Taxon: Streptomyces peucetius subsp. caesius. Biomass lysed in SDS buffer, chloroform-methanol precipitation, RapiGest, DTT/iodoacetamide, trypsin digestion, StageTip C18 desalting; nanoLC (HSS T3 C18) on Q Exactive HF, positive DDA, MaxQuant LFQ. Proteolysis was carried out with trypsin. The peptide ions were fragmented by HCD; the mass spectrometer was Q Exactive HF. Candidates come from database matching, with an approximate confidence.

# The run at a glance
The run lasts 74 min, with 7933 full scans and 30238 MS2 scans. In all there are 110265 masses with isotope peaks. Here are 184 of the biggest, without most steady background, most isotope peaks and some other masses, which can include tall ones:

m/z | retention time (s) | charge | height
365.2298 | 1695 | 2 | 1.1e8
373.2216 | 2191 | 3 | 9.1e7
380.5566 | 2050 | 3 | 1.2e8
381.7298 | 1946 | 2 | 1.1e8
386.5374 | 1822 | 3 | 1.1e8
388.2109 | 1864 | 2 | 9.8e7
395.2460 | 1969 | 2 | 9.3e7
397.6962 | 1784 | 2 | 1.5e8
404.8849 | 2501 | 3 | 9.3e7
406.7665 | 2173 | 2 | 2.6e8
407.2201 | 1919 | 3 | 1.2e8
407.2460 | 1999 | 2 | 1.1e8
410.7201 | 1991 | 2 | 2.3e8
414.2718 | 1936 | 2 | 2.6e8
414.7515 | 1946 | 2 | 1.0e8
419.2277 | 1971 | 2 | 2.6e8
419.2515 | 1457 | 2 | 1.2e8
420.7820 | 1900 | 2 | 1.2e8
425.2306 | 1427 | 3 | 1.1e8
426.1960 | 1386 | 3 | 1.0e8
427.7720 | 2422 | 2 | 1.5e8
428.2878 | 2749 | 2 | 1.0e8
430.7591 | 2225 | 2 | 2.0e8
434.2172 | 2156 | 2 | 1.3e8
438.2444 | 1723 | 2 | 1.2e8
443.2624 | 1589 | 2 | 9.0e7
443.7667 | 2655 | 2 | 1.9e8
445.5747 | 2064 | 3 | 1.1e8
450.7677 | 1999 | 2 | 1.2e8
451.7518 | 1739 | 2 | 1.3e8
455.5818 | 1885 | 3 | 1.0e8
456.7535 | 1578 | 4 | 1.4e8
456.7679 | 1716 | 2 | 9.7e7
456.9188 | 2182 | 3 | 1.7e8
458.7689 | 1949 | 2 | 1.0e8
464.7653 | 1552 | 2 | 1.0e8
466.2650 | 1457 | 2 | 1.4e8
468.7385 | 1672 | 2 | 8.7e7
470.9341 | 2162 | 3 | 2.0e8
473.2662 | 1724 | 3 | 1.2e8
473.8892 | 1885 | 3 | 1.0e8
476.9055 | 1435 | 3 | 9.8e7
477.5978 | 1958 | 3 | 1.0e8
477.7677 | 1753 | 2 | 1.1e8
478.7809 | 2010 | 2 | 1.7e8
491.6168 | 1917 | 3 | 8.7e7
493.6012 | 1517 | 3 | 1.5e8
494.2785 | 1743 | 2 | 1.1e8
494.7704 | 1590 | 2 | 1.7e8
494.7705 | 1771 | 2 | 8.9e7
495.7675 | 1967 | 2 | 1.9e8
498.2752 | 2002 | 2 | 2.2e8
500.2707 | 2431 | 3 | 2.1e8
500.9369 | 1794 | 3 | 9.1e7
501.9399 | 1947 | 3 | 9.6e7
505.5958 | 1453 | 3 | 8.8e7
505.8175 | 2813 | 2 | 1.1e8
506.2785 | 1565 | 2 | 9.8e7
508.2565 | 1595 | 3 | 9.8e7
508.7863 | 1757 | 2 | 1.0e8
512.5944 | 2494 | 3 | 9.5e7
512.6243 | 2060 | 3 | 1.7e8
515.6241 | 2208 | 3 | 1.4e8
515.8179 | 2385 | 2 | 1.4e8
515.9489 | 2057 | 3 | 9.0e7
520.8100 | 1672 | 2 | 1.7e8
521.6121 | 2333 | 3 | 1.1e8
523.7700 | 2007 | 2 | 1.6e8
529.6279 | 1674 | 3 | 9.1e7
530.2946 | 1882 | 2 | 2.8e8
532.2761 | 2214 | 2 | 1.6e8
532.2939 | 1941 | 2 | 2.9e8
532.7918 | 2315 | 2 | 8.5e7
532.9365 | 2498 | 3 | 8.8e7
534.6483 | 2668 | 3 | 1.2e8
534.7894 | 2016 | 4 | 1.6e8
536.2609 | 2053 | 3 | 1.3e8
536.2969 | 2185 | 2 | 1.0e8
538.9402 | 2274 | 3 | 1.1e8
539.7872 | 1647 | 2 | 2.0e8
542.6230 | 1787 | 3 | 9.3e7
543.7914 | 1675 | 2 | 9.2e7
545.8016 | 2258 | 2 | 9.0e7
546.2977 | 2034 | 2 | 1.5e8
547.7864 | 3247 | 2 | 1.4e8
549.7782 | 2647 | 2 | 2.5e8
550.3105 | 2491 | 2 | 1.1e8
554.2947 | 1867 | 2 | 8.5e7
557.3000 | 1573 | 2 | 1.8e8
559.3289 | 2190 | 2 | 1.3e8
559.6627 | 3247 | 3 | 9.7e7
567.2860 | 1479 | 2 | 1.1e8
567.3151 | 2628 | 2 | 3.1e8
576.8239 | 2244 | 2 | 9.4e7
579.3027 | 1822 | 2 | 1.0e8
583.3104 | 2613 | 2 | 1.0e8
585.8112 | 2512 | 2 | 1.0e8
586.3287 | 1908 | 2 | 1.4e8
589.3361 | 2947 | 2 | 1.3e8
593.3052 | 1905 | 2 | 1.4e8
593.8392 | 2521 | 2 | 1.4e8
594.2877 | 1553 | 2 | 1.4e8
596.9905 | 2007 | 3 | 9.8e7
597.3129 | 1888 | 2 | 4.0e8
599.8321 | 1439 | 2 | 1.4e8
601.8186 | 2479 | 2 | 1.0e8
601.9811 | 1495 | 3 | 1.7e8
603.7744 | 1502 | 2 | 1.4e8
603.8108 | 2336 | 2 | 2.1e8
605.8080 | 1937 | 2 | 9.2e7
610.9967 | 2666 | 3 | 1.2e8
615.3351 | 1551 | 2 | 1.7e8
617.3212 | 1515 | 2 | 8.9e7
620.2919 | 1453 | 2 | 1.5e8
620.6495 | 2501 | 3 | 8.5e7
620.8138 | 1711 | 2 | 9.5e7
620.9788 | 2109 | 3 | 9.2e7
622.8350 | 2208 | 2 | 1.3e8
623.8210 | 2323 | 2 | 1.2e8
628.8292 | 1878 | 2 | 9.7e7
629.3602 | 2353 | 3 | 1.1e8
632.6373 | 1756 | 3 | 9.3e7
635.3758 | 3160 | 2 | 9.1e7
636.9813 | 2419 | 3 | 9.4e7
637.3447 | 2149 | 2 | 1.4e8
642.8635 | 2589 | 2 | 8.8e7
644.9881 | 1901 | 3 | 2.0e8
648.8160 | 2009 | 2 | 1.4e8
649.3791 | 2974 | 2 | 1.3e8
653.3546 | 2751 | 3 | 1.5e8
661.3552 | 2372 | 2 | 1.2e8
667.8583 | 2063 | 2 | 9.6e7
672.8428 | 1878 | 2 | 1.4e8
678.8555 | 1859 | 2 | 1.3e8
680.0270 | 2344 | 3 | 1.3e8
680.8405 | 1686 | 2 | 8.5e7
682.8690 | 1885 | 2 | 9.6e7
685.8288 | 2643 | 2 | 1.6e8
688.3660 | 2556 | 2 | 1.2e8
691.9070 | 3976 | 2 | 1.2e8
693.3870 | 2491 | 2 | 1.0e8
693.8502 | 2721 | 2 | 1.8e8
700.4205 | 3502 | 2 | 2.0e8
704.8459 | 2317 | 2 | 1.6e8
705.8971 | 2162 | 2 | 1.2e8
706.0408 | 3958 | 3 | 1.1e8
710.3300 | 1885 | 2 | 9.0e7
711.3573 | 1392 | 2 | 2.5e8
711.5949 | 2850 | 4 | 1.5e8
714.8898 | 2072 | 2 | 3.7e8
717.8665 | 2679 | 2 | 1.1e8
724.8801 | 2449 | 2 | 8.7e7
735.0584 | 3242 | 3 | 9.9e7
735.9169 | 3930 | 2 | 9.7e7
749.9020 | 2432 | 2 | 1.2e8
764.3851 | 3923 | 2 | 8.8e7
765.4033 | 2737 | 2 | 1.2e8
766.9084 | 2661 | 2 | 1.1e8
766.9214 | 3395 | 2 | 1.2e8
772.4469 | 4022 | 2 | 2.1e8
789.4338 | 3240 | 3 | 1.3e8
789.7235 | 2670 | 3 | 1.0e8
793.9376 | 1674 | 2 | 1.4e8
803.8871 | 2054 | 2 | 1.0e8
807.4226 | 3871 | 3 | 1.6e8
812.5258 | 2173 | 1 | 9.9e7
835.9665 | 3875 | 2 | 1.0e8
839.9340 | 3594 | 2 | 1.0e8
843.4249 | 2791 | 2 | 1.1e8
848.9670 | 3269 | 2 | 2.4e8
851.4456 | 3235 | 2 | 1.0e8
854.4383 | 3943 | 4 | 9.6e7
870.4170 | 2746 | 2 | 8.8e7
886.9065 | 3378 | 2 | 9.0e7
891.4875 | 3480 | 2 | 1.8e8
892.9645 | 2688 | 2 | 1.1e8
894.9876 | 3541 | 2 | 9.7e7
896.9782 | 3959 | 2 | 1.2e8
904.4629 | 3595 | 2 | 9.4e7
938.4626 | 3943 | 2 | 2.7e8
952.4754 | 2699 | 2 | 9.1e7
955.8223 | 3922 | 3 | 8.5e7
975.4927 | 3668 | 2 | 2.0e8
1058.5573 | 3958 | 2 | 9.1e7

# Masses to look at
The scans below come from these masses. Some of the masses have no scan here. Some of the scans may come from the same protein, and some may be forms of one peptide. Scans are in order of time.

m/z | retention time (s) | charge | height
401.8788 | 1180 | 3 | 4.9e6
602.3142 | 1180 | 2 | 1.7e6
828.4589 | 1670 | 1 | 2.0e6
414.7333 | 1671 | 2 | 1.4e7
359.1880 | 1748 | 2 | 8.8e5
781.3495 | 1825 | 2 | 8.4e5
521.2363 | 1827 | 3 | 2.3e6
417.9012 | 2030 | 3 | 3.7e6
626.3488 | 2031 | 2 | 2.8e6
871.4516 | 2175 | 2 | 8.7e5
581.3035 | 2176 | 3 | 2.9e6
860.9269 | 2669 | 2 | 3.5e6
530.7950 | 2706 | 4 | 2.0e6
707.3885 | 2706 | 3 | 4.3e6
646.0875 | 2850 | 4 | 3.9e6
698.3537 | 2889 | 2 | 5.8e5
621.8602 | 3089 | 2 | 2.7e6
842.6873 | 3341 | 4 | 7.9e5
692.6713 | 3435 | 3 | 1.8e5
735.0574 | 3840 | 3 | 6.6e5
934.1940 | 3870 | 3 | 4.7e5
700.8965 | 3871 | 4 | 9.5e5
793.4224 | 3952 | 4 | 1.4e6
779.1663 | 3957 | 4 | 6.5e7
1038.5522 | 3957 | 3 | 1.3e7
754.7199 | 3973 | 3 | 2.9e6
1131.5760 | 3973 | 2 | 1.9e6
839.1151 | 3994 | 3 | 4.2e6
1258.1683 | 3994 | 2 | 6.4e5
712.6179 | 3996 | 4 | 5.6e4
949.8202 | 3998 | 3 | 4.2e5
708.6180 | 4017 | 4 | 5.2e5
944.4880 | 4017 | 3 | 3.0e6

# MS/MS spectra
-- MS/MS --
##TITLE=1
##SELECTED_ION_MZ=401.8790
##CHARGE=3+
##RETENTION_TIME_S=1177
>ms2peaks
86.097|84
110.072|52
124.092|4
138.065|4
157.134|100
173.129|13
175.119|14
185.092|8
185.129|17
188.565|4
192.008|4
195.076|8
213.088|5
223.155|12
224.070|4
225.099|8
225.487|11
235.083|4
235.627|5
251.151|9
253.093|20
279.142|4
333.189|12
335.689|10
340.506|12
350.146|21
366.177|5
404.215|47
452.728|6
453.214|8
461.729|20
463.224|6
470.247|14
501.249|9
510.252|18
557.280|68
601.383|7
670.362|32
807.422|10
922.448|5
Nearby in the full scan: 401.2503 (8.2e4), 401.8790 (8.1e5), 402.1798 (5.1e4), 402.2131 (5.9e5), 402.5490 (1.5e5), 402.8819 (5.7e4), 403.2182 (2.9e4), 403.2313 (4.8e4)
ID: AIPDHISHGTR
Confidence: 0.99
Other possibilities: n/a
Peak labels: 175.119 y1; 333.189 y3; 470.247 y4; 235.627 y4²⁺; 557.280 y5; 279.142 y5²⁺; 670.362 y6; 335.689 y6²⁺; 807.422 y7; 404.215 y7²⁺; 922.448 y8; 461.729 y8²⁺; 510.252 y9²⁺; 340.506 y9³⁺; 185.129 b2; 452.728 y8-H2O²⁺; 501.249 y9-H2O²⁺; 157.134 a2; 185.092 internal-PD-CO; 213.088 internal-PD; 223.155 internal-HI-CO; 225.099 internal-SH; 251.151 internal-HI; 253.093 internal-DH; 350.146 internal-PDH; 366.177 internal-DHI; 86.097 imm L/I; 110.072 imm H

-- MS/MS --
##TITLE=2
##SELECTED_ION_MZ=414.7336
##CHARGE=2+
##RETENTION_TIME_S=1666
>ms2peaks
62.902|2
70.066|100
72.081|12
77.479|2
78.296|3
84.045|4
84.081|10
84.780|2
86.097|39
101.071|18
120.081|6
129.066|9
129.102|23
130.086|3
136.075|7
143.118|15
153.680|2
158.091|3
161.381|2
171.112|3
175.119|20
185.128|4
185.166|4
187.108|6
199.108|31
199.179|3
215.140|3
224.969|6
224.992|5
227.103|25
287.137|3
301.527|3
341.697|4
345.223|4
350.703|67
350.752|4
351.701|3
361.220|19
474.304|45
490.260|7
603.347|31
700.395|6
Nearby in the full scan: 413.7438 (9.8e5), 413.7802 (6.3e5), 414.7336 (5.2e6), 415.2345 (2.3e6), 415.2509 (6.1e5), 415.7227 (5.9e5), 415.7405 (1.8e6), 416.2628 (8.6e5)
ID: GAPELSVR
Confidence: 0.99
Other possibilities: n/a
Peak labels: 175.119 y1; 361.220 y3; 474.304 y4; 603.347 y5; 700.395 y6; 350.703 y6²⁺; 129.066 b2; 158.091 y1-NH3; 341.697 y6-H2O²⁺; 101.071 a2; 187.108 internal-SV; 199.108 internal-PE-CO; 227.103 internal-PE; 70.066 imm P; 72.081 imm V; 84.045 imm E-H2O; 86.097 imm L/I

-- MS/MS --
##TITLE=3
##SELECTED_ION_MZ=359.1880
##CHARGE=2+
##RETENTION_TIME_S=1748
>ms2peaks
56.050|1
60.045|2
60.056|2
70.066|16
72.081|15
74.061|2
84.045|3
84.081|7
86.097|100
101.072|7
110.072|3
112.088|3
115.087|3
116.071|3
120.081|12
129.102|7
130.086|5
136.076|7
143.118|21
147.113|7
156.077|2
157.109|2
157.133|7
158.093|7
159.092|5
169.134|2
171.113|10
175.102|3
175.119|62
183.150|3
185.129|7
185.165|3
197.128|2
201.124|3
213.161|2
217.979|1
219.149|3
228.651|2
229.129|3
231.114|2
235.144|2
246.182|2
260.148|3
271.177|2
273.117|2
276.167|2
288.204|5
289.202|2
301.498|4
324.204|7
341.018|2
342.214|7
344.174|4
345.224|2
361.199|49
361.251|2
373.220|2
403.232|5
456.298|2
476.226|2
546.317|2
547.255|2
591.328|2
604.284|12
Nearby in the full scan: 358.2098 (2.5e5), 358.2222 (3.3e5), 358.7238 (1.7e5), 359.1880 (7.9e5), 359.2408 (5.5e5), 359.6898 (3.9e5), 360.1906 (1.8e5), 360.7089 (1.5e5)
ID: unknown

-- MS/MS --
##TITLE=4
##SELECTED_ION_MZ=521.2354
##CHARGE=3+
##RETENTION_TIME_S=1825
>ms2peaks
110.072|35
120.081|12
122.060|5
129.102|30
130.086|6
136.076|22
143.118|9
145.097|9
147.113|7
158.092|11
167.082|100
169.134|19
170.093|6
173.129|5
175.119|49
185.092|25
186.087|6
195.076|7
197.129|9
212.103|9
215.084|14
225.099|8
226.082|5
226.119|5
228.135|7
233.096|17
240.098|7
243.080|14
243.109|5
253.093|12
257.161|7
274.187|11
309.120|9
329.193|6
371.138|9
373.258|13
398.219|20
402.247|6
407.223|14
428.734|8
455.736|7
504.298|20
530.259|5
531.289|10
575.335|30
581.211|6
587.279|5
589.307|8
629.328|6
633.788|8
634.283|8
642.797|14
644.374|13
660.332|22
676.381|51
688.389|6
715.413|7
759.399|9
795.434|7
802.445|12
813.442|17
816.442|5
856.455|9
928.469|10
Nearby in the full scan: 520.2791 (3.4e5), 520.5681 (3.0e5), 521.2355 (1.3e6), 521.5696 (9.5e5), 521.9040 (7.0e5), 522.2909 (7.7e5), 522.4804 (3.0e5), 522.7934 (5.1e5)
ID: EMQNMDHTAMVVR
Confidence: 0.99
Other possibilities: n/a
Peak labels: 175.119 y1; 274.187 y2; 373.258 y3; 504.298 y4; 575.335 y5; 676.381 y6; 813.442 y7; 407.223 y7²⁺; 928.469 y8; 530.259 y9²⁺; 587.279 y10²⁺; 158.092 y1-NH3; 257.161 y2-NH3; 795.434 y7-H2O; 398.219 y7-H2O²⁺; 455.736 y8-H2O²⁺; 642.797 y11-NH3²⁺; 243.080 b2-H2O; 371.138 b3-H2O; 233.096 a2; 225.099 internal-DH-CO; 243.109 internal-QN; 253.093 internal-DH; 110.072 imm H

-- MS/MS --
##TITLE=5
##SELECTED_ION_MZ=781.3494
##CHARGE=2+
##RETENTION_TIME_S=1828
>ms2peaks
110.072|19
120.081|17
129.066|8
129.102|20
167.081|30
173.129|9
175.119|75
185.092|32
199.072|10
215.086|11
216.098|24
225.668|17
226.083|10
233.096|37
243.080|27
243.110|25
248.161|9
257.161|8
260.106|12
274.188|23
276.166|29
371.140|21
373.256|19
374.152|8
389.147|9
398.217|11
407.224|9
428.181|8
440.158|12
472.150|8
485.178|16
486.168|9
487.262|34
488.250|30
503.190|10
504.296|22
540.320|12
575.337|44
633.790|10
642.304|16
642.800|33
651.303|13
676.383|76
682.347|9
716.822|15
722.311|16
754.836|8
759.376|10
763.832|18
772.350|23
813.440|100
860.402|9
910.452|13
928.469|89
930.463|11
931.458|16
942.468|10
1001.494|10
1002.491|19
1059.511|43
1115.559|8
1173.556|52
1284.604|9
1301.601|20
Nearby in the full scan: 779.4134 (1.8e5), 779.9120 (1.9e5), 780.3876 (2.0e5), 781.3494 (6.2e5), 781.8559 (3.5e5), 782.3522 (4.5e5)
The same neutral mass as scan 4, in a different charge state and at about the same time. Recurring here: that scan's y2, y3, y4, y5, y6, y7, y7²⁺ and y8.
ID: EMQNMDHTAMVVR
Confidence: 0.99
Other possibilities: n/a
Peak labels: 175.119 y1; 274.188 y2; 373.256 y3; 504.296 y4; 575.337 y5; 676.383 y6; 813.440 y7; 407.224 y7²⁺; 928.469 y8; 1059.511 y9; 1173.556 y10; 1301.601 y11; 651.303 y11²⁺; 716.822 y12²⁺; 389.147 b3; 503.190 b4; 257.161 y2-NH3; 487.262 y4-NH3; 398.217 y7-H2O²⁺; 910.452 y8-H2O; 1284.604 y11-NH3; 642.304 y11-H2O²⁺; 642.800 y11-NH3²⁺; 243.080 b2-H2O; 371.140 b3-H2O; 485.178 b4-H2O; 486.168 b4-NH3; 233.096 a2; 772.350 prec-H2O²⁺; 243.110 internal-QN; 260.106 internal-MQ; 374.152 internal-MQN; 110.072 imm H

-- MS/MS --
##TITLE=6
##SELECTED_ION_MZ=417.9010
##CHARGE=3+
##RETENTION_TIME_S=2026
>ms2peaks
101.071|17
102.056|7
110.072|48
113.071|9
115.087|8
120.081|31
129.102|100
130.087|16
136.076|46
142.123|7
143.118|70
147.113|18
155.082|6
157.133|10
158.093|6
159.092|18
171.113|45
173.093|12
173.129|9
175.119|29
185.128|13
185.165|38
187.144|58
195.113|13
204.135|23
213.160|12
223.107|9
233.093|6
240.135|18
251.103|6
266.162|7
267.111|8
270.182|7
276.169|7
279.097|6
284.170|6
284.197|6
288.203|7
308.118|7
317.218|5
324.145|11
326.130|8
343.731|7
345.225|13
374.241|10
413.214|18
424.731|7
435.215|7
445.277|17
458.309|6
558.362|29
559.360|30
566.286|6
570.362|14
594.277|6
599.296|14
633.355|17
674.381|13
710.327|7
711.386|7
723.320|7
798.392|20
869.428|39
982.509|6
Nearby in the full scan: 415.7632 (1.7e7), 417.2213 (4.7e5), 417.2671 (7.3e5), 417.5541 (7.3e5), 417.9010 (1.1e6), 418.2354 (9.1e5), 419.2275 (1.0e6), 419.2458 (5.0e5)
ID: VAVIAAQWHEK
Confidence: 0.98
Other possibilities: n/a
Peak labels: 147.113 y1; 413.214 y3; 599.296 y4; 798.392 y6; 869.428 y7; 435.215 y7²⁺; 982.509 y8; 171.113 b2; 270.182 b3; 129.102 y1-H2O; 130.087 y1-NH3; 710.327 y5-NH3; 143.118 a2; 284.197 internal-AVI; 101.071 imm Q; 102.056 imm E; 110.072 imm H; 159.092 imm W

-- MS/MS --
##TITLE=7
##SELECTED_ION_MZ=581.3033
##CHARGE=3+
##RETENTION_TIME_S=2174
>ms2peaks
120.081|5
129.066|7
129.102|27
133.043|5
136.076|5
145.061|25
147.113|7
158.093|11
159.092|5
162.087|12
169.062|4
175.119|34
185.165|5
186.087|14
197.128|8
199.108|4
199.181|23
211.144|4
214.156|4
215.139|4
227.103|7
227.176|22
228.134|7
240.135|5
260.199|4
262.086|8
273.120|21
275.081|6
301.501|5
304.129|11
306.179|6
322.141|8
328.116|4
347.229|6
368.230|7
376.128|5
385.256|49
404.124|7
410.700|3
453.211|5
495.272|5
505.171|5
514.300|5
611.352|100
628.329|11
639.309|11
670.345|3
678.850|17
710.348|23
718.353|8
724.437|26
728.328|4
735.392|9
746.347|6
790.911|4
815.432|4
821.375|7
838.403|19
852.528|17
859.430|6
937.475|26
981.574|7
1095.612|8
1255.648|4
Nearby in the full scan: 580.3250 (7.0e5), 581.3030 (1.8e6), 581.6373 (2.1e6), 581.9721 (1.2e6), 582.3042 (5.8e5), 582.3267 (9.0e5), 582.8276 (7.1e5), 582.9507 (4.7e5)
ID: SGQLTC[+57.0215]NEKLPEPLR
Confidence: 0.99
Other possibilities: n/a
Peak labels: 175.119 y1; 385.256 y3; 514.300 y4; 611.352 y5; 306.179 y5²⁺; 724.437 y6; 852.528 y7; 981.574 y8; 1095.612 y9; 1255.648 y10; 628.329 y10²⁺; 678.850 y11²⁺; 735.392 y12²⁺; 145.061 b2; 273.120 b3; 158.093 y1-NH3; 368.230 y3-NH3; 670.345 y11-NH3²⁺; 790.911 y13-NH3²⁺; 186.087 internal-GQ; 197.128 internal-LT-H2O; 199.108 internal-PE-CO; 211.144 internal-LP; 215.139 internal-LT; 227.103 internal-PE; 262.086 internal-TC[+57.0215]; 275.081 internal-C[+57.0215]N; 376.128 internal-TC[+57.0215]N; 404.124 internal-C[+57.0215]NE; 505.171 internal-TC[+57.0215]NE; 133.043 imm C(cam)

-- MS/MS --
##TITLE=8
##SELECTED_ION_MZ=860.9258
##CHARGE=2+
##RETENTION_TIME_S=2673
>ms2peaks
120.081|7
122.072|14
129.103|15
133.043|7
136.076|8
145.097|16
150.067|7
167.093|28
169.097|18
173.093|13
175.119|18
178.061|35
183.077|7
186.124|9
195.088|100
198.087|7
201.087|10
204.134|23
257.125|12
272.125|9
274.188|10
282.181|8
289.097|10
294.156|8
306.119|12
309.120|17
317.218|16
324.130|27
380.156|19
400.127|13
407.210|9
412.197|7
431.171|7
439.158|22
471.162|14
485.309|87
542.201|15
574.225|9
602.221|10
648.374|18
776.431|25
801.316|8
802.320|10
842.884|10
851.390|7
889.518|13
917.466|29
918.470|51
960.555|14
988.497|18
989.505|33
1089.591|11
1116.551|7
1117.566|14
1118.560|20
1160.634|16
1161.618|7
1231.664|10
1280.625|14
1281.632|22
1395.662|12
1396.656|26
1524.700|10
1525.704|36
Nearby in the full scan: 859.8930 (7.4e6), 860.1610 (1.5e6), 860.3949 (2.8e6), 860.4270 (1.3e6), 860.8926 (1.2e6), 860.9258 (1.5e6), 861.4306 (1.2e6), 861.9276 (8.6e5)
ID: EAGC[+57.0215]AAAEALGAYPAIGK at M+1
Confidence: 0.99
Other possibilities: n/a
Peak labels: 204.134 y2; 317.218 y3; 485.309 y5; 648.374 y6; 776.431 y8; 889.518 y9; 960.555 y10; 1089.591 y11; 1160.634 y12; 1231.664 y13; 201.087 b2; 129.103 y1-H2O; 186.124 y2-H2O; 183.077 b2-H2O; 400.127 b4-H2O; 471.162 b5-H2O; 542.201 b6-H2O; 173.093 a2; 272.125 internal-AAE; 282.181 internal-PAI; 289.097 internal-AGC[+57.0215]; 133.043 imm C(cam); 136.076 imm Y

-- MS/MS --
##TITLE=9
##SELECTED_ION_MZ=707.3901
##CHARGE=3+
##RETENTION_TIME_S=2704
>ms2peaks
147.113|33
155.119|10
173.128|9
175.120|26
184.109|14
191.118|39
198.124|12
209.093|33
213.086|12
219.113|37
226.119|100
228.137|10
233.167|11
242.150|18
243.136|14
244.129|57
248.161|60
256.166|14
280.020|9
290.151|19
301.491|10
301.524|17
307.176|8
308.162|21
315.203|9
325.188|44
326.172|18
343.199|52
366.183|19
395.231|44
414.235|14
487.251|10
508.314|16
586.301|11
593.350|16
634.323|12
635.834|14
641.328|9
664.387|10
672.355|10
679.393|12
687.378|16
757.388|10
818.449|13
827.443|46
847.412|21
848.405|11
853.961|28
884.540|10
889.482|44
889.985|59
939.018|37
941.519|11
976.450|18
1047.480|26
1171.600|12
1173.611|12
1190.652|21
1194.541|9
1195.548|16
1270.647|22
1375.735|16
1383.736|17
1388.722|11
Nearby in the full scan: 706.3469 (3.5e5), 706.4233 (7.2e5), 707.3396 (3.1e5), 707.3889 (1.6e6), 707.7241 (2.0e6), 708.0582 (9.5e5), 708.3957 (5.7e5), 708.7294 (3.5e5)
ID: DKVAAFINAPSRNEVIFTK
Confidence: 0.99
Other possibilities: n/a
Peak labels: 147.113 y1; 248.161 y2; 395.231 y3; 508.314 y4; 1190.652 y10; 1375.735 y12; 818.449 y14²⁺; 853.961 y15²⁺; 889.482 y16²⁺; 939.018 y17²⁺; 244.129 b2; 343.199 b3; 414.235 b4; 243.136 b5²⁺; 757.388 b14²⁺; 226.119 b2-H2O; 325.188 b3-H2O; 326.172 b3-NH3; 308.162 b6-NH3²⁺; 315.203 a3; 191.118 internal-AF-CO; 219.113 internal-AF; 242.150 internal-VAA; 290.151 internal-AAF; 889.985 y16²⁺ isotope

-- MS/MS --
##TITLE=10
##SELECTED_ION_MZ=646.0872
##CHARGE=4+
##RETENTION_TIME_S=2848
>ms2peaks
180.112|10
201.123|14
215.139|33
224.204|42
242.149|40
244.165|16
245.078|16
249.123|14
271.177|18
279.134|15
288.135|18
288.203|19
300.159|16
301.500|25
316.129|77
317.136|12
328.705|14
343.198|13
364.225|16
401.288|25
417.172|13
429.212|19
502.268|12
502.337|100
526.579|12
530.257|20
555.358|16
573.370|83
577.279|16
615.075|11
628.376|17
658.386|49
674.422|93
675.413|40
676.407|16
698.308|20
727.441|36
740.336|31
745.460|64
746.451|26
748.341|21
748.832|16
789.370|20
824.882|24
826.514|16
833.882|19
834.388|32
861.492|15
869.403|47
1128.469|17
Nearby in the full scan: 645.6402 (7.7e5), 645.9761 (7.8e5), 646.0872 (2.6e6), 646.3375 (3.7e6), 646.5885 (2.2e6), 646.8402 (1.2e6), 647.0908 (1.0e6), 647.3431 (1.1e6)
ID: AGIEGSNEDKGHEAVTAAVATATILR
Confidence: 0.45
Other possibilities: AGLEGSNEDKGHEAVTAAVATATILR 0.45
Peak labels for the first candidate: 288.203 y2; 401.288 y3; 502.337 y4; 573.370 y5; 674.422 y6; 745.460 y7; 242.149 b3; 698.308 b14²⁺; 833.882 b17²⁺; 869.403 b18²⁺; 271.177 y2-NH3; 555.358 y5-H2O; 328.705 y6-H2O²⁺; 727.441 y7-H2O; 364.225 y7-H2O²⁺; 826.514 y8-H2O; 789.370 b16-H2O²⁺; 824.882 b17-H2O²⁺; 201.123 internal-VT; 215.139 internal-TI; 245.078 internal-ED; 343.198 internal-AVTA; 834.388 b17²⁺ isotope

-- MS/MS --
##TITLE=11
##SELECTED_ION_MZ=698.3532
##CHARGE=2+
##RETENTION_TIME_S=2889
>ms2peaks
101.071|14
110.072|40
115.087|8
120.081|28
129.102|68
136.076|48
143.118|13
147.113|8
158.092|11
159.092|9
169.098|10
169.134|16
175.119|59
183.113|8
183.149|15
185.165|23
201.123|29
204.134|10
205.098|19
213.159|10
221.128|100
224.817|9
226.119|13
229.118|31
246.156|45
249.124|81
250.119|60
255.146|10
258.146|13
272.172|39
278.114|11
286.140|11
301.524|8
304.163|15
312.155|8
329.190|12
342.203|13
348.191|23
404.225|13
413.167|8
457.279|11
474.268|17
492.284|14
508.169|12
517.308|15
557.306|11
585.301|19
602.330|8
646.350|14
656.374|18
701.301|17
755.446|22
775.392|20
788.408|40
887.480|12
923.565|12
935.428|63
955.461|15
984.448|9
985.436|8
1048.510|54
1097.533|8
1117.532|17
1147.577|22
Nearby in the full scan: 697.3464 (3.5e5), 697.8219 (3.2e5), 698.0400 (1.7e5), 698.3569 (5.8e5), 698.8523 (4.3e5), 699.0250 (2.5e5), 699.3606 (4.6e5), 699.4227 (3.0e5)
ID: TFVIC[+57.0215]EELGTAR
Confidence: 0.99
Other possibilities: n/a
Peak labels: 175.119 y1; 246.156 y2; 404.225 y4; 517.308 y5; 646.350 y6; 775.392 y7; 935.428 y8; 1048.510 y9; 1147.577 y10; 249.124 b2; 348.191 b3; 158.092 y1-NH3; 329.190 y3-H2O; 221.128 a2; 120.081 imm F

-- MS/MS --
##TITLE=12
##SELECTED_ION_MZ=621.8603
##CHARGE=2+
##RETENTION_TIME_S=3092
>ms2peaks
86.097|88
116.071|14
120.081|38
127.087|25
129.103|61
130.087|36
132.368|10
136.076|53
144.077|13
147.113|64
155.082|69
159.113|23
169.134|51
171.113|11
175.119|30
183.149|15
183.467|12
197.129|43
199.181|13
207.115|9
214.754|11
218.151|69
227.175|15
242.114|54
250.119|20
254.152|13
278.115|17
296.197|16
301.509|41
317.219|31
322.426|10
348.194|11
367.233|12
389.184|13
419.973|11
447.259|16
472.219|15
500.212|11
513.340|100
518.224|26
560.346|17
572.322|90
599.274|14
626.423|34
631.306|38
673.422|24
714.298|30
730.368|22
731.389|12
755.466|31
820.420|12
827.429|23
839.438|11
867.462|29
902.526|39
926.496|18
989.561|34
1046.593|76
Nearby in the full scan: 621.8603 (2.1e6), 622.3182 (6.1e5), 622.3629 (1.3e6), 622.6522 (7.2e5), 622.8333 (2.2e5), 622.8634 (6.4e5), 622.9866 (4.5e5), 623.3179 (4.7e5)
ID: VPGSFELPVVAK
Confidence: 0.99
Other possibilities: n/a
Peak labels: 147.113 y1; 218.151 y2; 317.219 y3; 513.340 y5; 626.423 y6; 755.466 y7; 902.526 y8; 989.561 y9; 1046.593 y10; 572.322 y11²⁺; 197.129 b2; 254.152 b3; 730.368 b7; 827.429 b8; 926.496 b9; 129.103 y1-H2O; 130.087 y1-NH3; 599.274 b6-H2O; 169.134 a2; 127.087 internal-PG-CO; 155.082 internal-PG; 171.113 internal-VA; 242.114 internal-PGS; 296.197 internal-PVV; 367.233 internal-PVVA; 389.184 internal-PGSF; 518.224 internal-PGSFE; 631.306 internal-PGSFEL; 86.097 imm L/I; 120.081 imm F

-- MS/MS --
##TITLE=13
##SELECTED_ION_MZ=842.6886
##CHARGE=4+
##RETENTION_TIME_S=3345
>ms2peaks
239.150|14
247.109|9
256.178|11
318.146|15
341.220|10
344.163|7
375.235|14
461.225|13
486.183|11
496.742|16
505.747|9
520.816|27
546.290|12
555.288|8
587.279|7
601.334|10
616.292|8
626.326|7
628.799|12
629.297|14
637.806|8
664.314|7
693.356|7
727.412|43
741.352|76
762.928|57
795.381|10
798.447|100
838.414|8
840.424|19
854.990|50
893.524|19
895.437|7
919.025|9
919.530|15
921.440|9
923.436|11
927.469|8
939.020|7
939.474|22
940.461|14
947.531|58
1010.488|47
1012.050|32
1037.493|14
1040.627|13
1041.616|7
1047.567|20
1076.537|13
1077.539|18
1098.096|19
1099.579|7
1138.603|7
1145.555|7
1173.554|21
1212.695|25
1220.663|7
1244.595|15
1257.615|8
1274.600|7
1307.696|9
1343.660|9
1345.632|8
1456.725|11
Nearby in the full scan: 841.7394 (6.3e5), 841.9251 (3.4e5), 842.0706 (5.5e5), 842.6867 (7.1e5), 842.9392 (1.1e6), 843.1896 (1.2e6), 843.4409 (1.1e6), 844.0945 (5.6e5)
ID: VRPSDADPTAYTAEGQLAAGQIDAIVRPESLR
Confidence: 0.99
Other possibilities: n/a
Peak labels: 375.235 y3; 601.334 y5; 1040.627 y9; 520.816 y9²⁺; 727.412 y13²⁺; 762.928 y14²⁺; 798.447 y15²⁺; 854.990 y16²⁺; 919.025 y17²⁺; 947.531 y18²⁺; 1012.050 y19²⁺; 1047.567 y20²⁺; 1098.096 y21²⁺; 256.178 b2; 555.288 b5; 626.326 b6; 741.352 b7; 838.414 b8; 1010.488 b10; 505.747 b10²⁺; 1173.554 b11; 587.279 b11²⁺; 1274.600 b12; 637.806 b12²⁺; 1345.632 b13; 939.020 y18-NH3²⁺; 239.150 b2-NH3; 921.440 b9-H2O; 461.225 b9-H2O²⁺; 496.742 b10-H2O²⁺; 628.799 b12-H2O²⁺; 629.297 b12-NH3²⁺; 664.314 b13-H2O²⁺; 1145.555 a11; 486.183 internal-PSDAD; 919.530 y17²⁺ isotope

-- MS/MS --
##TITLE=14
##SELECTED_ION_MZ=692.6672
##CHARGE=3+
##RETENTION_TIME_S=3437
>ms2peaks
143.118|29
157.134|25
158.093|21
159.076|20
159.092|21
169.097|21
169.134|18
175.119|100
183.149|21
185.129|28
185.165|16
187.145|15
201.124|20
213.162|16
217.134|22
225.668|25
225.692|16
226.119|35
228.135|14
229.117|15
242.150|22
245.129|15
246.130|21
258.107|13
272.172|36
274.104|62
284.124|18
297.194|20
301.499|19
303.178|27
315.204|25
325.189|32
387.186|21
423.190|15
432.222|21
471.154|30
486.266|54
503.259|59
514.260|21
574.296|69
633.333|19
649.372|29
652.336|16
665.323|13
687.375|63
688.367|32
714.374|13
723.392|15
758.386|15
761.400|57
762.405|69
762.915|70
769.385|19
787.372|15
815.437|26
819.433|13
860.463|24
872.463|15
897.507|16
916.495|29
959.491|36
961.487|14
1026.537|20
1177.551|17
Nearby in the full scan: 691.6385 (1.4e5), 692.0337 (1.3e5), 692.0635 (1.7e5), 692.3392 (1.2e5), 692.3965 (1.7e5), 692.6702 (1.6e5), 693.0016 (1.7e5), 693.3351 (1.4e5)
ID: TGDLVWDIGC[+57.0215]GSGALAAEAGR
Confidence: 0.99
Other possibilities: n/a
Peak labels: 175.119 y1; 303.178 y3; 432.222 y4; 503.259 y5; 574.296 y6; 687.375 y7; 815.437 y9; 959.491 y11; 159.076 b2; 274.104 b3; 387.186 b4; 787.372 b7; 158.093 y1-NH3; 242.150 internal-GAL; 258.107 internal-EAG; 159.092 imm W
Apparently also in the isolation window: LAETGTVEATAAVVGAFPVDR/3 at m/z 692.03, with 185.129 b2; 486.266 y4; 633.333 y5; 761.400 y7; 860.463 y8

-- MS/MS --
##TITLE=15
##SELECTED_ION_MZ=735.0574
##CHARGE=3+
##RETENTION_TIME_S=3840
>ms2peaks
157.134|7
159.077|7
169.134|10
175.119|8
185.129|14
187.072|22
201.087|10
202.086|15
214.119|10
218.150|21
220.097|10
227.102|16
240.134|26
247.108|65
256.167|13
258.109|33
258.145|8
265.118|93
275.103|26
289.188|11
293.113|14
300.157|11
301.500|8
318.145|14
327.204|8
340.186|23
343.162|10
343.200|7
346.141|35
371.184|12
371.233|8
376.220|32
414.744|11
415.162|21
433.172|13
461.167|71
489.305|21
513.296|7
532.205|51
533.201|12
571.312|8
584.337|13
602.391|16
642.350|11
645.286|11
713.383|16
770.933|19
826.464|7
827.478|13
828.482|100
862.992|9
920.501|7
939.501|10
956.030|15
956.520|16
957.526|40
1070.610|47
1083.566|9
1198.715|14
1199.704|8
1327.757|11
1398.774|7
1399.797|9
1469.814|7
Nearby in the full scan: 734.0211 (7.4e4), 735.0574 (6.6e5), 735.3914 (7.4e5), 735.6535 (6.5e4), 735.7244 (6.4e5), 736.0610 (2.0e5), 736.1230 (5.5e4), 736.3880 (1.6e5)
ID: EYADALAAAEKLEPELLSAAK
Confidence: 0.99
Other possibilities: n/a
Peak labels: 218.150 y2; 289.188 y3; 376.220 y4; 489.305 y5; 602.391 y6; 828.482 y8; 414.744 y8²⁺; 957.526 y9; 1070.610 y10; 1198.715 y11; 1327.757 y12; 1398.774 y13; 1469.814 y14; 770.933 y15²⁺; 827.478 y16²⁺; 862.992 y17²⁺; 920.501 y18²⁺; 956.030 y19²⁺; 293.113 b2; 939.501 y9-H2O; 275.103 b2-H2O; 346.141 b3-H2O; 461.167 b4-H2O; 532.205 b5-H2O; 645.286 b6-H2O; 265.118 a2; 157.134 internal-AL-CO; 159.077 internal-SA; 185.129 internal-AL; 187.072 internal-AD; 201.087 internal-AE; 214.119 internal-AAA; 227.102 internal-EP; 240.134 internal-EK-H2O; 256.167 internal-ALA; 258.109 internal-ADA; 258.145 internal-EK; 300.157 internal-DAL; 327.204 internal-ALAA; 340.186 internal-LEP; 343.162 internal-AAAE; 343.200 internal-LSAA

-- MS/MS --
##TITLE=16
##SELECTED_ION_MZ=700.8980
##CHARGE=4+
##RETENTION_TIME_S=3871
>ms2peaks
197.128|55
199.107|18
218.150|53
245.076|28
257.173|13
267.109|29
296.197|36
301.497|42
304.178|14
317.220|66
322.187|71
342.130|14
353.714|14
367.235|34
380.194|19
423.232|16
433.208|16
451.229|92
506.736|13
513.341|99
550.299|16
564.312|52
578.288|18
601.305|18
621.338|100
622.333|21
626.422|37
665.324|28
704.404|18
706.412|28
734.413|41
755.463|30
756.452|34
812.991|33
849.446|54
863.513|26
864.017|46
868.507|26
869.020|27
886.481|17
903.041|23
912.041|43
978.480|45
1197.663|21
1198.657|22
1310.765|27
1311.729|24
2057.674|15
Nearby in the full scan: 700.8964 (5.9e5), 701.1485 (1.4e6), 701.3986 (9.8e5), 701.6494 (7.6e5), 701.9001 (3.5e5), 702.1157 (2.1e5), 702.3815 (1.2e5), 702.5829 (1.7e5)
Against scan 12, this peptide measures about 1557.86 Da heavier. Recurring here: scan 12's y2, y3, y5, y6 and y7.
ID: ALHELGIDEPTLLRVPGSFELPVVAK
Confidence: 0.99
Other possibilities: n/a
Peak labels: 218.150 y2; 317.220 y3; 513.341 y5; 257.173 y5²⁺; 626.422 y6; 755.463 y7; 756.452 y14²⁺; 812.991 y15²⁺; 863.513 y16²⁺; 912.041 y17²⁺; 322.187 b3; 451.229 b4; 564.312 b5; 621.338 b6; 734.413 b7; 849.446 b8; 978.480 b9; 903.041 y17-H2O²⁺; 304.178 b3-H2O; 423.232 a4; 197.128 internal-VP; 199.107 internal-PT; 245.076 internal-DE; 267.109 internal-HE; 296.197 internal-PVV; 342.130 internal-DEP; 367.235 internal-PVVA; 380.194 internal-LHE; 864.017 y16²⁺ isotope

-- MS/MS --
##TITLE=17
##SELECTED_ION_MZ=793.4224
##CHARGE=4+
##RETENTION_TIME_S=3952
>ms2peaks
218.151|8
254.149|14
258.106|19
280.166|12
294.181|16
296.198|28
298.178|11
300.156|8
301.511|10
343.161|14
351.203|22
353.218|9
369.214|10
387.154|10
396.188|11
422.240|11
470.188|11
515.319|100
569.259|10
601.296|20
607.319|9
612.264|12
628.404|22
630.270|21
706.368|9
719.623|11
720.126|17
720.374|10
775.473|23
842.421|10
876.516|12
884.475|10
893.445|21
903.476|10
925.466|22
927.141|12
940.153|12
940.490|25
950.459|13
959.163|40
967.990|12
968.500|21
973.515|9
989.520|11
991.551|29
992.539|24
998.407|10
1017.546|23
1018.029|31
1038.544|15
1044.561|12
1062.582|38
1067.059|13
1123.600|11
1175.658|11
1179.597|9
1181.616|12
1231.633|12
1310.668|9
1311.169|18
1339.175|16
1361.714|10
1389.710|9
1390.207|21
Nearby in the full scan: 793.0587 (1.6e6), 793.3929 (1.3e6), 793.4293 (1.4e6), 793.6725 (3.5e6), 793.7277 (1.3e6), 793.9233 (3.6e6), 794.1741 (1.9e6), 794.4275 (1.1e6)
ID: VPVPTGSATDLVVELEREVTKDEVNAAFK[+57.0215]
Confidence: 0.50
Other possibilities: n/a
Peak labels: 351.203 y2; 422.240 y3; 607.319 y5; 950.459 y8; 1179.597 y10; 903.476 y15²⁺; 967.990 y16²⁺; 1017.546 y17²⁺; 1067.059 y18²⁺; 1123.600 y19²⁺; 1231.633 y21²⁺; 1310.668 y23²⁺; 1339.175 y24²⁺; 1389.710 y25²⁺; 959.163 y26³⁺; 719.623 y26⁴⁺; 296.198 b3; 925.466 b10; 1038.544 b11; 280.166 internal-VPT-H2O; 294.181 internal-PVP; 298.178 internal-VPT; 343.161 internal-EVN; 968.500 y16²⁺ isotope; 1311.169 y23²⁺ isotope; 1390.207 y25²⁺ isotope

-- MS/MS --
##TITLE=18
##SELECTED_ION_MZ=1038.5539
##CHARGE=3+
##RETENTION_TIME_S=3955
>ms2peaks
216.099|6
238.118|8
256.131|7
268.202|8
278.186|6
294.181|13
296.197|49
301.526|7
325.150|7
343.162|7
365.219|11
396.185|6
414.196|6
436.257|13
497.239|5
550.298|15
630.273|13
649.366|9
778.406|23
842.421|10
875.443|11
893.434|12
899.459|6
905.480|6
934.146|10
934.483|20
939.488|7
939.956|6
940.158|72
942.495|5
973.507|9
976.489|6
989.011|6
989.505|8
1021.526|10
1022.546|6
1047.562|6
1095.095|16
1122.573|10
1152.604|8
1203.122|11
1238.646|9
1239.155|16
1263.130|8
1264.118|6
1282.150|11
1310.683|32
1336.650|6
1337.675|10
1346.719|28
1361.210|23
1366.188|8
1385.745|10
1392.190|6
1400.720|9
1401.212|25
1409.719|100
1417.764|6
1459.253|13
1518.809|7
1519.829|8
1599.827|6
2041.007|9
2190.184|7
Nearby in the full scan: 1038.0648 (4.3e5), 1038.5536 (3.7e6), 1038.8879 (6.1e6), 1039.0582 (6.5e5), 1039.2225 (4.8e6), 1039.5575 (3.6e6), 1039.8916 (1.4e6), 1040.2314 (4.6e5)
ID: VPVPTGSATDLVVELEREVTKDEVNAAFK
Confidence: 0.99
Other possibilities: n/a
Peak labels: 294.181 y2; 365.219 y3; 436.257 y4; 550.298 y5; 649.366 y6; 778.406 y7; 893.434 y8; 1021.526 y9; 1122.573 y10; 939.488 y16²⁺; 989.011 y17²⁺; 1095.095 y19²⁺; 1152.604 y20²⁺; 1203.122 y21²⁺; 1238.646 y22²⁺; 1282.150 y23²⁺; 1310.683 y24²⁺; 1361.210 y25²⁺; 1409.719 y26²⁺; 1459.253 y27²⁺; 296.197 b3; 1400.720 y26-H2O²⁺; 1401.212 y26-NH3²⁺; 278.186 b3-H2O; 1366.188 b26-H2O²⁺; 268.202 a3; 216.099 internal-GSA; 238.118 internal-PTG-H2O; 256.131 internal-PTG; 325.150 internal-EVN-H2O; 343.162 internal-EVN; 414.196 internal-EVNA; 989.505 y17²⁺ isotope; 1239.155 y22²⁺ isotope

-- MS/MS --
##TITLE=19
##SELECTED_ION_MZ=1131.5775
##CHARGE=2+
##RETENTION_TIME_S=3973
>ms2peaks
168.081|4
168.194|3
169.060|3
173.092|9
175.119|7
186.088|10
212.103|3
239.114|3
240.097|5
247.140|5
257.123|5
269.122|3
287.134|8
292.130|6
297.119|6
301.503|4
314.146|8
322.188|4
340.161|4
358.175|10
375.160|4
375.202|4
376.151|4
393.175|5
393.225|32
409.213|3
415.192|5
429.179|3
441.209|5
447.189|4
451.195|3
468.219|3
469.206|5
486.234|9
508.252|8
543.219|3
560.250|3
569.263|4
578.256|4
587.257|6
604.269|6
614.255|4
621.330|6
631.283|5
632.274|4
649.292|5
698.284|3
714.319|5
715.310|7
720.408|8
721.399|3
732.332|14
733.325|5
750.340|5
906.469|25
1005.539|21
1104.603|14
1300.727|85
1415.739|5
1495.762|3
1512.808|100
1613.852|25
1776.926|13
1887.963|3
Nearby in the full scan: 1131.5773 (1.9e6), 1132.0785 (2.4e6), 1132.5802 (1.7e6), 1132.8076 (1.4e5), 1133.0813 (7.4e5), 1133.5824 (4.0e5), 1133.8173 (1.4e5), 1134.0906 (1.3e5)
ID: ATGQQYTPDPVVVGEVLDAFR
Confidence: 0.99
Other possibilities: n/a
Peak labels: 175.119 y1; 322.188 y2; 393.225 y3; 508.252 y4; 621.330 y5; 720.408 y6; 906.469 y8; 1005.539 y9; 1104.603 y10; 1300.727 y12; 1512.808 y14; 1613.852 y15; 1776.926 y16; 173.092 b2; 358.175 b4; 486.234 b5; 649.292 b6; 750.340 b7; 1887.963 y17-NH3; 212.103 b3-H2O; 340.161 b4-H2O; 468.219 b5-H2O; 469.206 b5-NH3; 631.283 b6-H2O; 632.274 b6-NH3; 732.332 b7-H2O; 186.088 internal-GQ; 257.123 internal-QQ; 269.122 internal-TGQ-H2O; 287.134 internal-TGQ; 292.130 internal-QY; 314.146 internal-GQQ; 393.175 internal-QYT; 415.192 internal-TGQQ

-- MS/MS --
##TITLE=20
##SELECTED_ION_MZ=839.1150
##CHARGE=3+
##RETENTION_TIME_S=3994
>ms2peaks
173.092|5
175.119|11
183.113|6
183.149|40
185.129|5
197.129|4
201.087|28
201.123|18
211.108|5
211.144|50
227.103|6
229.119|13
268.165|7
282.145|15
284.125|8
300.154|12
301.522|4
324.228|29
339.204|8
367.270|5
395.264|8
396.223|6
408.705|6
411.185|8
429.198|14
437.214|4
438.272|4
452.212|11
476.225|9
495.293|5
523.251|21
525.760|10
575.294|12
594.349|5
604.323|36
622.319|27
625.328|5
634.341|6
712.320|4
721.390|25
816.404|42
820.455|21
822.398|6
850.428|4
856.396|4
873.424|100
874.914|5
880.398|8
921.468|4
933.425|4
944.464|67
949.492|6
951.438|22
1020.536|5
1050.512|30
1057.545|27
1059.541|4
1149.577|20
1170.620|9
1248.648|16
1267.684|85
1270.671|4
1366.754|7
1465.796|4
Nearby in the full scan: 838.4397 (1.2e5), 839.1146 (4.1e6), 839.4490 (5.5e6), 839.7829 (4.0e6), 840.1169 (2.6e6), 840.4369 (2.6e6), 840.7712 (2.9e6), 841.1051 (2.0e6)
ID: EVAEPEGPAAVVVPLLAGPDNALMR
Confidence: 0.99
Other possibilities: n/a
Peak labels: 175.119 y1; 604.323 y5; 816.404 y7; 408.705 y7²⁺; 873.424 y8; 437.214 y8²⁺; 944.464 y9; 1057.545 y10; 1170.620 y11; 1267.684 y12; 634.341 y12²⁺; 1366.754 y13; 229.119 b2; 300.154 b3; 429.198 b4; 712.320 b7; 880.398 b9; 951.438 b10; 1050.512 b11; 1149.577 b12; 1248.648 b13; 856.396 y8-NH3; 211.108 b2-H2O; 282.145 b3-H2O; 411.185 b4-H2O; 933.425 b10-H2O; 201.123 a2; 173.092 internal-AE-CO; 183.149 internal-PL-CO; 185.129 internal-LA; 197.129 internal-VP; 201.087 internal-AE; 211.144 internal-PL; 227.103 internal-EP; 284.125 internal-PEG; 324.228 internal-PLL; 339.204 internal-PAAV; 395.264 internal-VVVP; 438.272 internal-PAAVV; 452.212 internal-PEGPA; 523.251 internal-PEGPAA

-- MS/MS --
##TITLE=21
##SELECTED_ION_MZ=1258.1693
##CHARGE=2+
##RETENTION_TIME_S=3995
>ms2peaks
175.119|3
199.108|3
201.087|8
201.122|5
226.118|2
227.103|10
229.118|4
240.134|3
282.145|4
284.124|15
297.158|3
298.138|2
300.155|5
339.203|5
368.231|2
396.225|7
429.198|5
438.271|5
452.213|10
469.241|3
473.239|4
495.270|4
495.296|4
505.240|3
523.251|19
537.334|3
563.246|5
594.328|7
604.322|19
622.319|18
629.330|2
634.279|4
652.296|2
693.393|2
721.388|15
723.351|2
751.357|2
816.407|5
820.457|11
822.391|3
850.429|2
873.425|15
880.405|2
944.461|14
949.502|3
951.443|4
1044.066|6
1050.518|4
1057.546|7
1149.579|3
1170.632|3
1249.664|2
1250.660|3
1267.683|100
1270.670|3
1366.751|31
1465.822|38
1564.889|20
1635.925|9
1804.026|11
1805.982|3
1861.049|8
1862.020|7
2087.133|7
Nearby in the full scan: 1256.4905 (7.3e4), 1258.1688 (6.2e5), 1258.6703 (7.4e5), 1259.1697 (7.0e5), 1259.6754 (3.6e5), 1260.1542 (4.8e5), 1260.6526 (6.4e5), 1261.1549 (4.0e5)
Same neutral mass as scan 20, at another charge and at about the same time. Recurring here: that scan's y5, y7, y8, y9, y10, y11, y12 and y13.
ID: EVAEPEGPAAVVVPLLAGPDNALMR
Confidence: 0.99
Other possibilities: n/a
Peak labels: 175.119 y1; 604.322 y5; 816.407 y7; 873.425 y8; 944.461 y9; 1057.546 y10; 1170.632 y11; 1267.683 y12; 1366.751 y13; 1465.822 y14; 1564.889 y15; 1635.925 y16; 1804.026 y18; 1861.049 y19; 2087.133 y21; 1044.066 y21²⁺; 229.118 b2; 300.155 b3; 429.198 b4; 880.405 b9; 951.443 b10; 1050.518 b11; 1149.579 b12; 1250.660 y12-NH3; 282.145 b3-H2O; 201.122 a2; 1249.664 prec-NH3²⁺; 199.108 internal-EP-CO; 201.087 internal-AE; 226.118 internal-GPA; 227.103 internal-EP; 240.134 internal-PAA; 284.124 internal-PEG; 297.158 internal-GPAA; 298.138 internal-AEP; 339.203 internal-PAAV; 438.271 internal-PAAVV; 452.213 internal-PEGPA; 523.251 internal-PEGPAA

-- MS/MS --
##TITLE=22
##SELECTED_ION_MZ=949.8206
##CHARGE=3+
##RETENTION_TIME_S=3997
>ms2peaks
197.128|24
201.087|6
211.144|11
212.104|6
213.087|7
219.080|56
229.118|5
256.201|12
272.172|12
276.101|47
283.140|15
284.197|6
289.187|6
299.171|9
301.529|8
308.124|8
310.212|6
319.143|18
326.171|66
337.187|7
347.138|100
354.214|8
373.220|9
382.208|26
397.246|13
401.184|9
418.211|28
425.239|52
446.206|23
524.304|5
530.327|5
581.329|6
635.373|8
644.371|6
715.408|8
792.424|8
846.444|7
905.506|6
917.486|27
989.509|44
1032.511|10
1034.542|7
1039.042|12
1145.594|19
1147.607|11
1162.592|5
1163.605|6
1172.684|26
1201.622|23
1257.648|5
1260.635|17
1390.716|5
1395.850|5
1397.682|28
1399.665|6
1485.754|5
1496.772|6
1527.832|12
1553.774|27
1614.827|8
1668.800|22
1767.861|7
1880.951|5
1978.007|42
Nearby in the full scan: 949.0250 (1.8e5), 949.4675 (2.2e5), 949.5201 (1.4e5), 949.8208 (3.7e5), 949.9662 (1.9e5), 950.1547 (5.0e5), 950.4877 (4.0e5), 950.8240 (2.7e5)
ID: M[+15.9949]AGAVPVEVPLVDGVHDLDAMASAITPR
Confidence: 0.99
Other possibilities: n/a
Peak labels: 272.172 y2; 373.220 y3; 644.371 y6; 715.408 y7; 846.444 y8; 917.486 y9; 1032.511 y10; 1145.594 y11; 1260.635 y12; 1397.682 y13; 1553.774 y15; 1668.800 y16; 1767.861 y17; 1880.951 y18; 1978.007 y19; 989.509 y19²⁺; 1039.042 y20²⁺; 1201.622 y23²⁺; 219.080 b2; 276.101 b3; 347.138 b4; 446.206 b5; 212.104 b3-CH4SO; 283.140 b4-CH4SO; 382.208 b5-CH4SO; 319.143 a4; 418.211 a5; 197.128 internal-VP; 211.144 internal-PL; 229.118 internal-VE; 299.171 internal-AGAV; 310.212 internal-VPL; 326.171 internal-PVE; 425.239 internal-VPVE; 581.329 internal-PLVDGV; 635.373 internal-PVEVPL
Apparently also in the isolation window: SGYAEEVQELFDQLAAK/2 at m/z 949.47, with 289.187 y3; 308.124 b3; 530.327 y5; 792.424 y7; 905.506 y8; 1390.716 y12

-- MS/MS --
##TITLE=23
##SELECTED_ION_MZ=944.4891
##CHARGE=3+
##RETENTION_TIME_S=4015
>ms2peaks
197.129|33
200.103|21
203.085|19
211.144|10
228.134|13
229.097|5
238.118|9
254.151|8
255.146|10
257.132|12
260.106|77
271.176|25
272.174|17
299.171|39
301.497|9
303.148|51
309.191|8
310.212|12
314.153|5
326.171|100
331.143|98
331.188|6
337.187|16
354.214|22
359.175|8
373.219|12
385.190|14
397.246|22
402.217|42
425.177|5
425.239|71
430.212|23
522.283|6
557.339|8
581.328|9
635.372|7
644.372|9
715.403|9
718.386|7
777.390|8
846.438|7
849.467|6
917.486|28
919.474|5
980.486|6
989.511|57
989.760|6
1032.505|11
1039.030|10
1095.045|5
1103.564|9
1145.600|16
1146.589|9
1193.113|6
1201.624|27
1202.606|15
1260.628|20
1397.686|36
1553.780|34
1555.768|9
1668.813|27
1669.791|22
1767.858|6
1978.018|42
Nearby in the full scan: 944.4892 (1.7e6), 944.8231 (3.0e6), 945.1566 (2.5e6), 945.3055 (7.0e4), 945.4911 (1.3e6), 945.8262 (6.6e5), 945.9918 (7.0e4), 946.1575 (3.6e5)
Relative to scan 22, the neutral mass is about 15.99 Da lighter. Shared peaks include scan 22's y13, y15, y16, y17, y19, y19²⁺, y20²⁺ and y23²⁺. Moved by the same mass: scan 22's b2 to 203.085, b3 to 260.106, b4 to 331.143, b5 to 430.212.
ID: MAGAVPVEVPLVDGVHDLDAMASAITPR
Confidence: 0.99
Other possibilities: n/a
Peak labels: 272.174 y2; 373.219 y3; 557.339 y5; 644.372 y6; 715.403 y7; 917.486 y9; 1032.505 y10; 1145.600 y11; 1260.628 y12; 1397.686 y13; 1553.780 y15; 777.390 y15²⁺; 1668.813 y16; 1767.858 y17; 1978.018 y19; 989.511 y19²⁺; 1039.030 y20²⁺; 1103.564 y21²⁺; 1201.624 y23²⁺; 203.085 b2; 260.106 b3; 331.143 b4; 430.212 b5; 255.146 y2-NH3; 1095.045 y21-NH3²⁺; 1193.113 y23-NH3²⁺; 303.148 a4; 402.217 a5; 197.129 internal-VP; 200.103 internal-AGA; 211.144 internal-PL; 228.134 internal-GAV; 299.171 internal-AGAV; 310.212 internal-VPL; 326.171 internal-PVE; 425.239 internal-VPVE; 581.328 internal-PLVDGV; 635.372 internal-PVEVPL

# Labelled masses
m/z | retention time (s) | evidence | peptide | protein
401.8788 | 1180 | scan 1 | AIPDHISHGTR | -
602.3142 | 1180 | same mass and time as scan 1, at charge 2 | AIPDHISHGTR | -
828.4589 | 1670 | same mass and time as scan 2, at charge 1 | GAPELSVR | ribH
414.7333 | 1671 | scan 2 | GAPELSVR | ribH
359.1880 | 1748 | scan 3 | unknown | -
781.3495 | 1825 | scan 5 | EMQNMDHTAMVVR | -
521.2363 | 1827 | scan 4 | EMQNMDHTAMVVR | -
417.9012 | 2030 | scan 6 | VAVIAAQWHEK | ribH
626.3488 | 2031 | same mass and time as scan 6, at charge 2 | VAVIAAQWHEK | ribH
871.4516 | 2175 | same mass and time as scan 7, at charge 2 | SGQLTC[+57.0215]NEKLPEPLR | -
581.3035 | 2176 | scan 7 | SGQLTC[+57.0215]NEKLPEPLR | -
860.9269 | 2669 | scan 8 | EAGC[+57.0215]AAAEALGAYPAIGK at M+1 | CbiX/SirB N-terminal domain-containing protein (A0ABY6I426)
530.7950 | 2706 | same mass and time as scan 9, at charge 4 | DKVAAFINAPSRNEVIFTK | -
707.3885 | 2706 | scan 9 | DKVAAFINAPSRNEVIFTK | -
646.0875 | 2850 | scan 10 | AGIEGSNEDKGHEAVTAAVATATILR (I or L uncertain) | ribH
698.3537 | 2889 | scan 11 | TFVIC[+57.0215]EELGTAR | cbiE
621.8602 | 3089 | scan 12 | VPGSFELPVVAK | ribH
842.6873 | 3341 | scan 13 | VRPSDADPTAYTAEGQLAAGQIDAIVRPESLR | -
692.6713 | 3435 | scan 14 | TGDLVWDIGC[+57.0215]GSGALAAEAGR | cbiE
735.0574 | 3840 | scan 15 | EYADALAAAEKLEPELLSAAK | -
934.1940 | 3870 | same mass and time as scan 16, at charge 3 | ALHELGIDEPTLLRVPGSFELPVVAK | ribH
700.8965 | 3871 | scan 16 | ALHELGIDEPTLLRVPGSFELPVVAK | ribH
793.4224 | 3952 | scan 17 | VPVPTGSATDLVVELEREVTKDEVNAAFK[+57.0215] (only a guess) | -
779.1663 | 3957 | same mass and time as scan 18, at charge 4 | VPVPTGSATDLVVELEREVTKDEVNAAFK | -
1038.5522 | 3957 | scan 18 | VPVPTGSATDLVVELEREVTKDEVNAAFK | -
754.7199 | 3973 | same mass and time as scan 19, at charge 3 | ATGQQYTPDPVVVGEVLDAFR | -
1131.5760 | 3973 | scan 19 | ATGQQYTPDPVVVGEVLDAFR | -
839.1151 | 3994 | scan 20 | EVAEPEGPAAVVVPLLAGPDNALMR | CbiX/SirB N-terminal domain-containing protein (A0ABY6I426)
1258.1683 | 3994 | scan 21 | EVAEPEGPAAVVVPLLAGPDNALMR | CbiX/SirB N-terminal domain-containing protein (A0ABY6I426)
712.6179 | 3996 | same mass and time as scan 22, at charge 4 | M[+15.9949]AGAVPVEVPLVDGVHDLDAMASAITPR | -
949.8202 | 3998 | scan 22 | M[+15.9949]AGAVPVEVPLVDGVHDLDAMASAITPR | -
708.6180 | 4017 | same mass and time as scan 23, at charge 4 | MAGAVPVEVPLVDGVHDLDAMASAITPR | -
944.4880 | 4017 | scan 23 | MAGAVPVEVPLVDGVHDLDAMASAITPR | -

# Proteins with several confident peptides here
- Scans 2, 6, 10, 12 and 16: 5 peptides of 6,7-dimethyl-8-ribityllumazine synthase (ribH, A0ABY6I2Q4). These scans cover residues 5-12, 19-29, 41-66 and 129-154 of its 161 residues.
- Scans 8, 20 and 21: 2 peptides of CbiX/SirB N-terminal domain-containing protein (OGH68_04350, A0ABY6I426). These scans cover residues 110-134 and 267-284 of its 306 residues.
- Scans 11 and 14: 2 peptides of Precorrin-6y C5,15-methyltransferase (Decarboxylating) subunit CbiE (cbiE, A0ABY6I2C7). These scans cover residues 162-173 and 258-278 of its 416 residues.